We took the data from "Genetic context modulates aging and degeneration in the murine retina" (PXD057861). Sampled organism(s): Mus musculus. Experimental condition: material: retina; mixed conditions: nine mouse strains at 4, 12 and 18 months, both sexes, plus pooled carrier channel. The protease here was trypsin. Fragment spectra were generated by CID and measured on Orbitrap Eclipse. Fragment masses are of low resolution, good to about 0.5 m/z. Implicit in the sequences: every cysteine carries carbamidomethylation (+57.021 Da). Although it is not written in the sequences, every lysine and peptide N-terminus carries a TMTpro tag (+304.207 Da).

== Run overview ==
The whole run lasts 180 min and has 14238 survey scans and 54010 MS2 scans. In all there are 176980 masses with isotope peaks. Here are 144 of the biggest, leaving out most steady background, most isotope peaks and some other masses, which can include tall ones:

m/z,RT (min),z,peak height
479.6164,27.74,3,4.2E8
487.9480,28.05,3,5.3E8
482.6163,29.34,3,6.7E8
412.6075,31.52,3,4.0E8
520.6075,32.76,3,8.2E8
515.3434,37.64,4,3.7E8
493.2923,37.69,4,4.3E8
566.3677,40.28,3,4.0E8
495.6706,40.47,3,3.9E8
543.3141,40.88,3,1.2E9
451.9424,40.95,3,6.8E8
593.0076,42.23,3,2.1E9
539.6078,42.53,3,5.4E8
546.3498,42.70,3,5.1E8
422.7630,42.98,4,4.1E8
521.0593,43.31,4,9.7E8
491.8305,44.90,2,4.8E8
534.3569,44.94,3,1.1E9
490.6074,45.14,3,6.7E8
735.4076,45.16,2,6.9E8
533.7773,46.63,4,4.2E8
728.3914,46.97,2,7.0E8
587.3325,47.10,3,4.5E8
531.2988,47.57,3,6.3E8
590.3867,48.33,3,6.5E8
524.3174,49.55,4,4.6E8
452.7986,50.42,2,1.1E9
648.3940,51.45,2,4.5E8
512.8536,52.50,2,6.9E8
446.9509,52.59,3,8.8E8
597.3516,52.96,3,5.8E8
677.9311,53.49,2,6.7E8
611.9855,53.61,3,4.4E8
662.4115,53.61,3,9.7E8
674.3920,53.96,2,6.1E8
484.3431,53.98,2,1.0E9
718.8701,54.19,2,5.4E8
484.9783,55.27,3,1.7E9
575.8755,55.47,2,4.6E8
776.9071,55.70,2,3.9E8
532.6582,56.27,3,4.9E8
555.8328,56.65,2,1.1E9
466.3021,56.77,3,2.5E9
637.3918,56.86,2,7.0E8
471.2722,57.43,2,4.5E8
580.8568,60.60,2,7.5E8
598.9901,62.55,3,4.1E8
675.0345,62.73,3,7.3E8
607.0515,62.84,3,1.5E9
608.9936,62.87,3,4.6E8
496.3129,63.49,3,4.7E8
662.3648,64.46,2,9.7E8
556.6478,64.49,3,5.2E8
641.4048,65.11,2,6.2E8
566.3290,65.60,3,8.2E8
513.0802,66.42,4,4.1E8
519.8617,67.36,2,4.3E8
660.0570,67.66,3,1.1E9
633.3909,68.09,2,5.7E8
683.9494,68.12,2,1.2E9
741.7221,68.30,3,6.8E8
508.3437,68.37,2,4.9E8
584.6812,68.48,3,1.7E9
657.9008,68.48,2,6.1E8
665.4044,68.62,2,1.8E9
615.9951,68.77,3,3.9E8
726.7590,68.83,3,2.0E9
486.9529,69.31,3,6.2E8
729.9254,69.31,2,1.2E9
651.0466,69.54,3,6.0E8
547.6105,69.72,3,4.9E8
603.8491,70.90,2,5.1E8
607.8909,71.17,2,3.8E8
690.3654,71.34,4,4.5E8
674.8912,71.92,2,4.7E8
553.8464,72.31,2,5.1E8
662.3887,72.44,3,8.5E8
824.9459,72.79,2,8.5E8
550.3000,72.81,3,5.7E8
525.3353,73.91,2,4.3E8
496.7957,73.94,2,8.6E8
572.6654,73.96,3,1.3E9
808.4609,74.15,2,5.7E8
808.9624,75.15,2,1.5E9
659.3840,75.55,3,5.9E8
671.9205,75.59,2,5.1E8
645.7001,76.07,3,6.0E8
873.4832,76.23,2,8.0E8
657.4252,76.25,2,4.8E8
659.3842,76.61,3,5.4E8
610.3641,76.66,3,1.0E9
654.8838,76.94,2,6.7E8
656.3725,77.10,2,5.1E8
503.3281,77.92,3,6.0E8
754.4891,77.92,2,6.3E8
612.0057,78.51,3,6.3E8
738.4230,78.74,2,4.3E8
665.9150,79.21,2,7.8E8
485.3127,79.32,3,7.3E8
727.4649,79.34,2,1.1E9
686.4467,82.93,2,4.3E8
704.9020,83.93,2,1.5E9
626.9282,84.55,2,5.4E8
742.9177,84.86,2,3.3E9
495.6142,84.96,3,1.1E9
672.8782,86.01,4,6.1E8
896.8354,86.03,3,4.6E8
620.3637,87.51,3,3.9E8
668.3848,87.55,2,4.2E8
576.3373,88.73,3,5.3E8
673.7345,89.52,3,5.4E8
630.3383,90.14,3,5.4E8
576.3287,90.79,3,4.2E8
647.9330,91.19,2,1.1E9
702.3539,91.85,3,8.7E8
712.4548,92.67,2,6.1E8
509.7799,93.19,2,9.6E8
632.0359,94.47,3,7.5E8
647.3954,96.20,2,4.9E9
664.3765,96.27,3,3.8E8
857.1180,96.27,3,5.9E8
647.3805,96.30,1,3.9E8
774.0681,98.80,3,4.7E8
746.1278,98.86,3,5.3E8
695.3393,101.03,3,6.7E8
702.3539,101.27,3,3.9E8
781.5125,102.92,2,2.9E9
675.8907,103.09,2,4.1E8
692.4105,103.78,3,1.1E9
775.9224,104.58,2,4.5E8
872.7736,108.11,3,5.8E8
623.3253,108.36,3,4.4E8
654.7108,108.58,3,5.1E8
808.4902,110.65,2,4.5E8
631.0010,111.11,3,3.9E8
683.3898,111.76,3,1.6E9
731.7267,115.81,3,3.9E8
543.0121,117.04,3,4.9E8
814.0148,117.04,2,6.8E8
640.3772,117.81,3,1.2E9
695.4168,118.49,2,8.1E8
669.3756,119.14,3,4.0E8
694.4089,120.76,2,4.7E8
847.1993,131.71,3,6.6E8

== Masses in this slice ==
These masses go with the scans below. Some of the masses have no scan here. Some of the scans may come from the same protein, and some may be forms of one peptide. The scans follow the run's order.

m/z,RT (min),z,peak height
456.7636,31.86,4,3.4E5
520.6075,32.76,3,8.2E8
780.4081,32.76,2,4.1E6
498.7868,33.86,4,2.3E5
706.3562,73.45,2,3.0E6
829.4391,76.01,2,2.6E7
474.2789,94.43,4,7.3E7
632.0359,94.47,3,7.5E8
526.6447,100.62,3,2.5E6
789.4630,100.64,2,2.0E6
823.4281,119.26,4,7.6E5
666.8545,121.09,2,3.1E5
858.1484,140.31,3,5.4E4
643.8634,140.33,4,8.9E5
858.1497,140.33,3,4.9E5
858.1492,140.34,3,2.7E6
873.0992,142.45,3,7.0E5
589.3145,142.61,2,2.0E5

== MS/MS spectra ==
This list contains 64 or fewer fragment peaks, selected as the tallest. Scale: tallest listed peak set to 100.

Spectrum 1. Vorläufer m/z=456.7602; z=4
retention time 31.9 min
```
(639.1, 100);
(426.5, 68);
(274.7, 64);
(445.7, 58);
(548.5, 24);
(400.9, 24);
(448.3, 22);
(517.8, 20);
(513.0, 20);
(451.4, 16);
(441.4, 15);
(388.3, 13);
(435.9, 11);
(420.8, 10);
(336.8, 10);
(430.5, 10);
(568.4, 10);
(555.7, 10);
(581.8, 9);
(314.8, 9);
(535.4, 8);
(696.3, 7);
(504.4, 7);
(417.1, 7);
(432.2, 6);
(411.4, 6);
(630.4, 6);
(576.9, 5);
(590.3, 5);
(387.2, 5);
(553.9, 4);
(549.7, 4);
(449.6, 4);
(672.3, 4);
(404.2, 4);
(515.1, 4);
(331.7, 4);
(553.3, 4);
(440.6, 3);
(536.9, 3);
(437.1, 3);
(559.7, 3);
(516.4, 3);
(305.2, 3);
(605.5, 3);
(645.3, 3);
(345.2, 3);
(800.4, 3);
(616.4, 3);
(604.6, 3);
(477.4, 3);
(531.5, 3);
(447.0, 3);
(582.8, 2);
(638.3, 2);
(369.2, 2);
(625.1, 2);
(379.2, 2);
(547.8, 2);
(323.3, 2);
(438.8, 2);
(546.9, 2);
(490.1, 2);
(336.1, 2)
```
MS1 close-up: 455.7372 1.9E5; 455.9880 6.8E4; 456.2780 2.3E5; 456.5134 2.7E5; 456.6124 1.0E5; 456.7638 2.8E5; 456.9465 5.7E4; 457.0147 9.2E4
Best match: VMHQPHAGNPK, firm, 99%
Source protein: Alpha-crystallin A chain (Cryaa, P24622)
Ions assigned: 639.1 -> b9^2+ | 426.5 -> b9^3+ | 274.7 -> y2^2+ | 548.5 -> y2 | 400.9 -> b4^2+ | 517.8 -> b6^2+ | 513.0 -> y7^2+ | 451.4 -> y1 | 388.3 -> b8^3+ | 336.8 -> b3^2+ | 581.8 -> b8^2+ | 535.4 -> b2 | 404.2 -> b1 | 800.4 -> b4

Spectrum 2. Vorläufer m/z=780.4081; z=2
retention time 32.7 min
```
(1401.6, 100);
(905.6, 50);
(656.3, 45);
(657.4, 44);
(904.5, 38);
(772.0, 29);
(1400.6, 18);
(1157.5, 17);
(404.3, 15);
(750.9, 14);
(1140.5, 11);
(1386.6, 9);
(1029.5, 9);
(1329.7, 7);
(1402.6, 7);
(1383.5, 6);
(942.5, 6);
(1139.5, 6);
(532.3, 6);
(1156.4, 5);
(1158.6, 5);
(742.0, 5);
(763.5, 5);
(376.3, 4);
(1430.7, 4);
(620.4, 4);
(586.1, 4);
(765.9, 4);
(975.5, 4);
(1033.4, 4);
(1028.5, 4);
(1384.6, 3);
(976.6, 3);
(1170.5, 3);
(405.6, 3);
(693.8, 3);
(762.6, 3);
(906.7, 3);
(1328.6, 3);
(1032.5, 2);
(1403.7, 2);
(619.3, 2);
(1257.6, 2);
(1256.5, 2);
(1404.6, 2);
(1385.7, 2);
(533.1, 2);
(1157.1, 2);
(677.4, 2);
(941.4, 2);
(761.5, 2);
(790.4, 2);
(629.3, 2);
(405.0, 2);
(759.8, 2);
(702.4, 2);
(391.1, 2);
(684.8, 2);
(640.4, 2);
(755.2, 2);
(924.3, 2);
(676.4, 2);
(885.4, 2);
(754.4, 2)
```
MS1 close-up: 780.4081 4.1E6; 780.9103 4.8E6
Best match: VQSGLDAGHSER, firm, 99%
Source protein: Alpha-crystallin A chain (Cryaa, P24622)
Ions assigned: 656.3 -> y6 | 904.5 -> b6 | 404.3 -> b1 | 1139.5 -> y11-17 | 532.3 -> b2 | 376.3 -> a1 | 975.5 -> b7 | 1028.5 -> y10 | 1032.5 -> b8 | 619.3 -> b3 | 1256.5 -> b10 | 1385.7 -> b11 | 533.1 -> b2 isotope | 676.4 -> b4

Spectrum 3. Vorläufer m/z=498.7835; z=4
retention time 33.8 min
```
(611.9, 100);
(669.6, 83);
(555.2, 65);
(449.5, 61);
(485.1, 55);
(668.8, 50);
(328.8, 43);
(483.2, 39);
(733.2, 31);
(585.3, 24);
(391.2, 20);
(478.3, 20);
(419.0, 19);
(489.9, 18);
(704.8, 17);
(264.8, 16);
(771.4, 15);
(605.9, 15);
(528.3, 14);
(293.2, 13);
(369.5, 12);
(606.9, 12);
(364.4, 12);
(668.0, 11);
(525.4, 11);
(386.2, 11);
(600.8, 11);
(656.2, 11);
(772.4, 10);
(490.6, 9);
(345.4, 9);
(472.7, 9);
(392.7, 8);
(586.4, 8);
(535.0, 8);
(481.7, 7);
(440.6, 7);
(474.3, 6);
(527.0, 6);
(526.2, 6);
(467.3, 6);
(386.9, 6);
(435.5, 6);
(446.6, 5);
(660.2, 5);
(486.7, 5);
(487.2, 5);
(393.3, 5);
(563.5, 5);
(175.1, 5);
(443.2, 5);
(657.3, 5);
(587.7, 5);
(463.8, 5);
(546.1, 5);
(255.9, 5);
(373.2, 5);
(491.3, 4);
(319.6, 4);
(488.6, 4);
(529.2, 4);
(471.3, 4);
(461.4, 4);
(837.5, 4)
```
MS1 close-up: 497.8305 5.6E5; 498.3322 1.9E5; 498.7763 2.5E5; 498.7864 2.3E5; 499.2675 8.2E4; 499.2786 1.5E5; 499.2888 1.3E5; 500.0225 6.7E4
Best match: KVQSGLDAGHSER, firm, 99%
Source protein: Alpha-crystallin A chain (Cryaa, P24622)
Ions assigned: 555.2 -> b5^2+ | 668.8 -> b7^2+ | 328.8 -> y6^2+ | 483.2 -> b3^2+ | 733.2 -> b9^2+ | 585.3 -> y5 | 391.2 -> y3 | 419.0 -> b2^2+ | 704.8 -> b8^2+ | 264.8 -> y4^2+ | 771.4 -> y7 | 528.3 -> y4 | 293.2 -> y5^2+ | 369.5 -> b1^2+ | 386.2 -> y7^2+ | 656.2 -> y6 | 586.4 -> y5 isotope | 175.1 -> y1 | 657.3 -> y6 isotope | 373.2 -> y3-18 | 529.2 -> y4 isotope | 471.3 -> y9^2+

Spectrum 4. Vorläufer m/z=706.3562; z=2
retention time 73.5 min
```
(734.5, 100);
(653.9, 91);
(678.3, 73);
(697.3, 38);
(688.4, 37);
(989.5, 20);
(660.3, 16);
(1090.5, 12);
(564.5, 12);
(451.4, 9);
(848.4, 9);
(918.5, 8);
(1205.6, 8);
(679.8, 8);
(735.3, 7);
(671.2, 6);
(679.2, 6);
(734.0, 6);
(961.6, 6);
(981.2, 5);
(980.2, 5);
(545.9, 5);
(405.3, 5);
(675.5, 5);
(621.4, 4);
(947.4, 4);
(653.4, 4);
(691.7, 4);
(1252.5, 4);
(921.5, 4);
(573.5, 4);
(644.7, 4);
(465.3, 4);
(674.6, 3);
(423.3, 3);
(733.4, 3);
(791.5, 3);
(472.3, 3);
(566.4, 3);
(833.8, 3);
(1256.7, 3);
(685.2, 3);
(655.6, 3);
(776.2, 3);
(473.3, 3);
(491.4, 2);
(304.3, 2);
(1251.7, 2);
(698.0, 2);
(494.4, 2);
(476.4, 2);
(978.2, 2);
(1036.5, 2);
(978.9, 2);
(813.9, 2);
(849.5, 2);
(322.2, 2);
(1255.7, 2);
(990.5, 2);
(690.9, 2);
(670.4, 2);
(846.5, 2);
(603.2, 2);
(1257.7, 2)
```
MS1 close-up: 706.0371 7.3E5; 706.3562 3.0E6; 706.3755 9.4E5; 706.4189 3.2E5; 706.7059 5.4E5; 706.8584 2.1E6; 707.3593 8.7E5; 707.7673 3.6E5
Best match: CVGLPSATDTS, firm, 99%
Source protein: Thioredoxin-related transmembrane protein 1 (Tmx1, Q8VBT0)
Ions assigned: 734.5 -> b4 | 678.3 -> y7 | 697.3 -> p-18^2+ | 989.5 -> b7 | 660.3 -> y7-18 | 1090.5 -> b8 | 848.4 -> y9 | 918.5 -> b6 | 1205.6 -> b9 | 735.3 -> b4 isotope | 679.2 -> y7 isotope | 961.6 -> a7 | 621.4 -> b3 | 947.4 -> y10 | 465.3 -> b1 | 423.3 -> y4 | 791.5 -> y8 | 849.5 -> y9 isotope | 322.2 -> y3 | 990.5 -> b7 isotope

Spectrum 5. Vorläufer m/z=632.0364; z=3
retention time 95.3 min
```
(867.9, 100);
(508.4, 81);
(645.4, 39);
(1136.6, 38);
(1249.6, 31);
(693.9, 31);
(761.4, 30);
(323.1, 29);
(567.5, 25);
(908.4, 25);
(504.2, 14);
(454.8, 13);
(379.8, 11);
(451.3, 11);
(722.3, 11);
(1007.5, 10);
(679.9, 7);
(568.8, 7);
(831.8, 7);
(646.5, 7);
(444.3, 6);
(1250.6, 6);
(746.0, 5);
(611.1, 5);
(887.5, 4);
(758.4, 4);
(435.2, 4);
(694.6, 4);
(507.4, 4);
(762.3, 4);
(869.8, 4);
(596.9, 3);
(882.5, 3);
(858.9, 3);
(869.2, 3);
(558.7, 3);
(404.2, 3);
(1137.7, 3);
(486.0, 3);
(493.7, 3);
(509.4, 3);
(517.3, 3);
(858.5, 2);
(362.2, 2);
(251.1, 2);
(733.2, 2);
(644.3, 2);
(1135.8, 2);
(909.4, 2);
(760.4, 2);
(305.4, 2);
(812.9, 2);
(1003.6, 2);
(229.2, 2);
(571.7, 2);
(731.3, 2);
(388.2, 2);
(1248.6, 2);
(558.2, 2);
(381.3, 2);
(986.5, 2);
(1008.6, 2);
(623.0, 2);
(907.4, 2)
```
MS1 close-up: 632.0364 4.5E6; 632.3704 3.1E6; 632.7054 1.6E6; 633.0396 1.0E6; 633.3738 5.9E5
Best match: VLEDFVEIHGK, firm, 99%
Source protein: Alpha-crystallin A chain (Cryaa, P24622)
Ions assigned: 508.4 -> y2 | 645.4 -> y3 | 1136.6 -> b7 | 1249.6 -> b8 | 693.9 -> b9^2+ | 761.4 -> b4 | 323.1 -> y3^2+ | 567.5 -> y7^2+ | 908.4 -> b5 | 504.2 -> b6^2+ | 454.8 -> b5^2+ | 379.8 -> y4^2+ | 451.3 -> y1 | 722.3 -> b10^2+ | 1007.5 -> b6 | 568.8 -> b7^2+ | 444.3 -> y5^2+ | 1250.6 -> b8 isotope | 746.0 -> y10^2+ | 887.5 -> y5 | 758.4 -> y4 | 762.3 -> b4 isotope | 404.2 -> b1 | 1137.7 -> b7 isotope | 493.7 -> y6^2+ | 509.4 -> y2 isotope | 517.3 -> b2 | 909.4 -> b5 isotope | 986.5 -> y6 | 1008.6 -> b6 isotope

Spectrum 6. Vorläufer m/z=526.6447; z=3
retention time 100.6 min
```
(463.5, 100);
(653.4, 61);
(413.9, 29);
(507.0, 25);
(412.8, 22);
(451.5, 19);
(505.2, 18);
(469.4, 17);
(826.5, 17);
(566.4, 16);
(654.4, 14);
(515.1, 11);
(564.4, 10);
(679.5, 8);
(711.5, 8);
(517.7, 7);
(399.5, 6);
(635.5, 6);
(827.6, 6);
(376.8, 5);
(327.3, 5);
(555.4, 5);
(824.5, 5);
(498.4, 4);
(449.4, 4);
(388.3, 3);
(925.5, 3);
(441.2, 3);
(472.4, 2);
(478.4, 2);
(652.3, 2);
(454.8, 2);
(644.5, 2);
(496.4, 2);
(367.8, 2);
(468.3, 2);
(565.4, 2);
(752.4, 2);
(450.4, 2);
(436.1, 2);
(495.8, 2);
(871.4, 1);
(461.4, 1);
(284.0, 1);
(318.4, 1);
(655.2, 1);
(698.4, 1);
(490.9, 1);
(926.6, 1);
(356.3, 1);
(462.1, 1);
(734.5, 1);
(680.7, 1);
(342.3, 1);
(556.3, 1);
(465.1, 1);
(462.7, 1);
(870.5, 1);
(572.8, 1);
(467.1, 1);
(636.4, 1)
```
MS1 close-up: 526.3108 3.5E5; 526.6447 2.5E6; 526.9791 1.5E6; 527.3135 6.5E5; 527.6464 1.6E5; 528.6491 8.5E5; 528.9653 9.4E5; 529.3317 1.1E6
Best match: FINFVSDK, firm, 99%
Source protein: Thioredoxin-related transmembrane protein 1 (Tmx1, Q8VBT0)
Ions assigned: 463.5 -> b5^2+ | 653.4 -> y3 | 413.9 -> b4^2+ | 507.0 -> b6^2+ | 451.5 -> y1 | 826.5 -> b4 | 566.4 -> y2 | 654.4 -> y3 isotope | 679.5 -> b3 | 635.5 -> y3-18 | 827.6 -> b4 isotope | 376.8 -> y4^2+ | 327.3 -> y3^2+ | 925.5 -> b5 | 926.6 -> b5 isotope | 680.7 -> b3 isotope | 636.4 -> y3-18 isotope

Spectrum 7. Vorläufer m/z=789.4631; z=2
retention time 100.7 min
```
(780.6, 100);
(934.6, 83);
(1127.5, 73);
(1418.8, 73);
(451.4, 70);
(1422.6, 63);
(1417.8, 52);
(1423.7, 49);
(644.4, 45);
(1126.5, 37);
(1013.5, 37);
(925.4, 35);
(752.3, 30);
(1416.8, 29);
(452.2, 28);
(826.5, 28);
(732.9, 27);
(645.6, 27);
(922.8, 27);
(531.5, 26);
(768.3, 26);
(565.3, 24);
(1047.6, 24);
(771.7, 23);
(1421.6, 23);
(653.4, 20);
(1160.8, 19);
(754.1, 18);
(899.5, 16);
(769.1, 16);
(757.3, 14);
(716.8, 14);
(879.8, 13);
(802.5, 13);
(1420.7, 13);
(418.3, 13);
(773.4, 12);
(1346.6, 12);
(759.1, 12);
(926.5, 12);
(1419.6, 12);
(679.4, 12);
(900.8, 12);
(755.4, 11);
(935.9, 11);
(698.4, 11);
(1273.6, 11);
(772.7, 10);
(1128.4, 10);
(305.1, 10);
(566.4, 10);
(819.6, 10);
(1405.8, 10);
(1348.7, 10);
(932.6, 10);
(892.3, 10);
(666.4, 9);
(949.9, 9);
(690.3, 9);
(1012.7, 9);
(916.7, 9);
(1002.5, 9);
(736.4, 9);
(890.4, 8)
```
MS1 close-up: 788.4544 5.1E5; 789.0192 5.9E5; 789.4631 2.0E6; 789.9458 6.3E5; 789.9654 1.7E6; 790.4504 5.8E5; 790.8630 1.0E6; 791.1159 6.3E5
Same neutral mass as scan 6, in a different charge state and at about the same time. The peaks in common include that scan's b3, b4, b5, y1 and y3.
Best match: FINFVSDK, firm, 99%
Source protein: Thioredoxin-related transmembrane protein 1 (Tmx1, Q8VBT0)
Ions assigned: 780.6 -> p-18^2+ | 1127.5 -> b7 | 451.4 -> y1 | 1126.5 -> y7 | 1013.5 -> y6 | 925.4 -> b5 | 752.3 -> y4 | 452.2 -> b1 | 826.5 -> b4 | 565.3 -> b2 | 653.4 -> y3 | 899.5 -> y5 | 926.5 -> b5 isotope | 679.4 -> b3 | 1128.4 -> b7 isotope | 1012.7 -> b6

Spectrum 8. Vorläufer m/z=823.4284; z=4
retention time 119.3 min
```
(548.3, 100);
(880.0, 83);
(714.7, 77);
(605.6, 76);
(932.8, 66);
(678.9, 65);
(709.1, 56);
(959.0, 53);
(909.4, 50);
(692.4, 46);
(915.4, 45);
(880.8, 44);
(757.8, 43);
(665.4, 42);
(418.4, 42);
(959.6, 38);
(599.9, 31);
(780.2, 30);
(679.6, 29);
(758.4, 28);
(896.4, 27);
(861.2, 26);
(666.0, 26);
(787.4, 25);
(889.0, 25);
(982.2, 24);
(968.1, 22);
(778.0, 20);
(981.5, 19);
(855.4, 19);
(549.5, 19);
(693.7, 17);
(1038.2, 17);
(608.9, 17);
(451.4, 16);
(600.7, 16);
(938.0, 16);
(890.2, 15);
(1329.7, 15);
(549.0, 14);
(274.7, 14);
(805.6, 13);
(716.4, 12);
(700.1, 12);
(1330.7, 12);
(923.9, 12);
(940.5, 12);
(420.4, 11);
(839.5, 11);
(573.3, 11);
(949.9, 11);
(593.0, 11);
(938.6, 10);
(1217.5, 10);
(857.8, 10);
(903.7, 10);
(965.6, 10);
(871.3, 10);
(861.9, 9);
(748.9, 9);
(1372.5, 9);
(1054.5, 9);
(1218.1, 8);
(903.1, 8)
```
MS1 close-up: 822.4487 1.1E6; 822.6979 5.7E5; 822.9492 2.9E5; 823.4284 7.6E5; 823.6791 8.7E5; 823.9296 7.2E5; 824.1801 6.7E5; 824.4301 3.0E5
Best match: LPSNVDQSALSCSLSADGMLTFSGPK, firm, 99%
Source protein: Alpha-crystallin A chain (Cryaa, P24622)
Ions assigned: 548.3 -> y2 | 880.0 -> b14-18^2+ | 714.7 -> y11^2+ | 605.6 -> y3 | 932.8 -> b15^2+ | 678.9 -> y10^2+ | 709.1 -> b11^2+ | 959.0 -> b16-18^2+ | 692.4 -> y4 | 418.4 -> b1 | 889.0 -> b14^2+ | 968.1 -> b16^2+ | 981.5 -> y16^2+ | 1038.2 -> y17^2+ | 451.4 -> y1 | 938.0 -> y15^2+ | 1329.7 -> b10 | 805.6 -> y13-18^2+ | 716.4 -> b4 | 1330.7 -> b10 isotope | 940.5 -> y6 | 420.4 -> y5^2+ | 839.5 -> y5 | 593.0 -> y8^2+ | 1372.5 -> b24^2+ | 1054.5 -> b18^2+

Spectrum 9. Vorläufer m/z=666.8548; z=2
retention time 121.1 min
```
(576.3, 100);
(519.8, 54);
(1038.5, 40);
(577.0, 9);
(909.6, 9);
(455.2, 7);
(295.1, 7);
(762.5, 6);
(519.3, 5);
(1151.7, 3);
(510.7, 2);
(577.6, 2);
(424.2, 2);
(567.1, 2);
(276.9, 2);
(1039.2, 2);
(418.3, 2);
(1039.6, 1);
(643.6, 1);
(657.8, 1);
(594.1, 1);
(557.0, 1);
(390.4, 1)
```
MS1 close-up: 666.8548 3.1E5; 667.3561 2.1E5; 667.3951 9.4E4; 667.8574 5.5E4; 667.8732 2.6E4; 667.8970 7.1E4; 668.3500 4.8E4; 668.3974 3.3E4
Best match: LTGDAFELY, firm, 99%
Source protein: Neuroplastin (Nptn, P97300)
Ions assigned: 576.3 -> b3 | 1038.5 -> b7 | 909.6 -> b6 | 295.1 -> y2 | 762.5 -> b5 | 519.3 -> b2 | 1151.7 -> b8 | 424.2 -> y3 | 418.3 -> b1

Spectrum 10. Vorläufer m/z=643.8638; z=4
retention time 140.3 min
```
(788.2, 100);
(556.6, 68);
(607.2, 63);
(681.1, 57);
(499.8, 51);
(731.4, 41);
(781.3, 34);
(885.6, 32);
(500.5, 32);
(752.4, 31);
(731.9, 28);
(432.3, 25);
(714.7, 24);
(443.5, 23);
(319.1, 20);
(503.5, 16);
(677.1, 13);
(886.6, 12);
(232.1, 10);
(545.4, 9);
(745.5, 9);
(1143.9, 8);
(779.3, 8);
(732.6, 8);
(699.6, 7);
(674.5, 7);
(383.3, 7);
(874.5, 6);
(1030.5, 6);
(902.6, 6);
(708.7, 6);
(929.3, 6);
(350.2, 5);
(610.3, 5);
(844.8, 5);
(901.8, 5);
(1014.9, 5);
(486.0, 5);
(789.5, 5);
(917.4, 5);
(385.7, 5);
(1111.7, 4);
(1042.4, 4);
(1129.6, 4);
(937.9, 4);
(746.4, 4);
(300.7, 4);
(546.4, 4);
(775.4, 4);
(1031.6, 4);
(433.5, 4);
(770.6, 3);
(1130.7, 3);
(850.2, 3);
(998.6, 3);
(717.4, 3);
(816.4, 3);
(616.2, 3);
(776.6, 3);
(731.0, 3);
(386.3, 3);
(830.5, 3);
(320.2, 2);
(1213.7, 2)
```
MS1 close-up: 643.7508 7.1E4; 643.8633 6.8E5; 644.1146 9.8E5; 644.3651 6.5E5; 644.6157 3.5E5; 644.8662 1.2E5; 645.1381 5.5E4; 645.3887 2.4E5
Best match: VVPVADIITPNQFEAELLSGR, firm, 99%
Source protein: Pyridoxal kinase (Pdxk, Q8K183)
Ions assigned: 788.2 -> y14^2+ | 556.6 -> b8^2+ | 607.2 -> b9^2+ | 681.1 -> y12^2+ | 499.8 -> b7^2+ | 731.4 -> y13^2+ | 885.6 -> b6 | 432.3 -> y4 | 443.5 -> b6^2+ | 319.1 -> y3 | 503.5 -> b2 | 886.6 -> b6 isotope | 232.1 -> y2 | 545.4 -> y5 | 745.5 -> y7 | 779.3 -> y14-18^2+ or y14-17^2+ | 699.6 -> b4 | 674.5 -> y6 | 874.5 -> y8 | 1111.7 -> b8 | 746.4 -> y7 isotope | 546.4 -> y5 isotope | 433.5 -> y4 isotope | 770.6 -> b5 | 850.2 -> b13^2+ | 998.6 -> b7

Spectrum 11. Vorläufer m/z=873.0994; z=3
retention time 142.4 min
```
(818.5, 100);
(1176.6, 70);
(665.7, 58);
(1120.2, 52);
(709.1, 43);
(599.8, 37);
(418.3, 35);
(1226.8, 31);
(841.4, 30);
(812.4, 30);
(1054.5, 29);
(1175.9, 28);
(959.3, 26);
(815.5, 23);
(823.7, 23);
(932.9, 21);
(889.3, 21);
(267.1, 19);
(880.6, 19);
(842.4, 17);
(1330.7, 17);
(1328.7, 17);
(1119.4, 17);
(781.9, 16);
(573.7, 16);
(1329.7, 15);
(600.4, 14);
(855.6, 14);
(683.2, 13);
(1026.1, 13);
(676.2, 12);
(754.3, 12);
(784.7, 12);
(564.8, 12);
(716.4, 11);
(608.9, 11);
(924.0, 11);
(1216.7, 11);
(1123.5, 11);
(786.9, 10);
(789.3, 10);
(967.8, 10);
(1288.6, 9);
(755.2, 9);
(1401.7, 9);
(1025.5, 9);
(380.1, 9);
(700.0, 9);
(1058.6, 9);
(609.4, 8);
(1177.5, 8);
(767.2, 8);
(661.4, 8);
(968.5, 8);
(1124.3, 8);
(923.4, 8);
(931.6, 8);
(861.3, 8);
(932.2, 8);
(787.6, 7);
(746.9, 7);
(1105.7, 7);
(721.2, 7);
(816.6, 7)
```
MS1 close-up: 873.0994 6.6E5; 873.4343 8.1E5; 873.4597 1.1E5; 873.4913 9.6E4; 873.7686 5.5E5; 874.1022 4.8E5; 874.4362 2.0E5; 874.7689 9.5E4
Relative to scan 8, the neutral mass is about 673.41 Da lighter. Shared peaks include scan 8's b1, b4, b11^2+, b14^2+, b15^2+ and b18^2+. Moved by the same mass: scan 8's y6 to 267.1 (y2 here).
Best match: LPSNVDQSALSCSLSADGMLTF, firm, 99%
Source protein: Alpha-crystallin A chain (Cryaa, P24622)
Ions assigned: 665.7 -> b10^2+ | 709.1 -> b11^2+ | 418.3 -> b1 | 1226.8 -> b21^2+ | 841.4 -> y8 | 1054.5 -> b18^2+ | 959.3 -> b16-18^2+ | 815.5 -> b5 | 823.7 -> b13-18^2+ | 932.9 -> b15^2+ | 889.3 -> b14^2+ | 267.1 -> y2 | 842.4 -> y8 isotope | 1119.4 -> b19^2+ | 683.2 -> y6 | 754.3 -> y7 | 716.4 -> b4 | 1216.7 -> b9 | 789.3 -> b12^2+ | 1288.6 -> y12 | 1401.7 -> y13 | 1025.5 -> b17^2+ | 380.1 -> y3 | 700.0 -> b11-18^2+ | 1058.6 -> b7 | 787.6 -> a5 | 816.6 -> b5 isotope

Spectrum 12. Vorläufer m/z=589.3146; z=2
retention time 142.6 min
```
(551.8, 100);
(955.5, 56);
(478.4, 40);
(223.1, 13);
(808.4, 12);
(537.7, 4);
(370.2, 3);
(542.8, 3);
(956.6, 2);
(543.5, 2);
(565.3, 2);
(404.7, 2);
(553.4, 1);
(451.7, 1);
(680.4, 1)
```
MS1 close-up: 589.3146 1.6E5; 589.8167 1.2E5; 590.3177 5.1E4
Best match: LFDQFFG, firm, 99%
Source protein: Alpha-crystallin A chain (Cryaa, P24622) (or a close relative)
Ions assigned: 955.5 -> b5 | 223.1 -> y2 | 808.4 -> b4 | 370.2 -> y3 | 956.6 -> b5 isotope | 565.3 -> b2 | 680.4 -> b3

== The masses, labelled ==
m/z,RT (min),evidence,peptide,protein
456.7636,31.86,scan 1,VMHQPHAGNPK,Cryaa
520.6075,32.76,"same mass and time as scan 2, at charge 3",VQSGLDAGHSER,Cryaa
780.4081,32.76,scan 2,VQSGLDAGHSER,Cryaa
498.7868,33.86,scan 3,KVQSGLDAGHSER,Cryaa
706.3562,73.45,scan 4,CVGLPSATDTS,Tmx1
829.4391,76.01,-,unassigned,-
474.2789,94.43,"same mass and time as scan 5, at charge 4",VLEDFVEIHGK,Cryaa
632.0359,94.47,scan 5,VLEDFVEIHGK,Cryaa
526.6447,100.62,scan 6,FINFVSDK,Tmx1
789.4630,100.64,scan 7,FINFVSDK,Tmx1
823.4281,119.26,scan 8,LPSNVDQSALSCSLSADGMLTFSGPK,Cryaa
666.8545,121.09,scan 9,LTGDAFELY,Nptn
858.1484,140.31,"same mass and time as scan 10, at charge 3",VVPVADIITPNQFEAELLSGR,Pdxk
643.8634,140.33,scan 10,VVPVADIITPNQFEAELLSGR,Pdxk
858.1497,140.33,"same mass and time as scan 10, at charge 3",VVPVADIITPNQFEAELLSGR,Pdxk
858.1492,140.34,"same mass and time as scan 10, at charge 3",VVPVADIITPNQFEAELLSGR,Pdxk
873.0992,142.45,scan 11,LPSNVDQSALSCSLSADGMLTF,Cryaa
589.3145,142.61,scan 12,LFDQFFG,Cryaa (or a close relative)

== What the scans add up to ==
- Scans 1, 2, 3, 5, 8, 11 and 12: 7 peptides of Alpha-crystallin A chain (Cryaa, P24622). These scans cover residues 22-28, 71-81, 112-122 and 143-180 of its 196 residues. 1 of the peptides could also come from a close relative.
- Scans 4, 6 and 7: 2 peptides of Thioredoxin-related transmembrane protein 1 (Tmx1, Q8VBT0). These scans cover residues 123-130 and 268-278 of its 278 residues.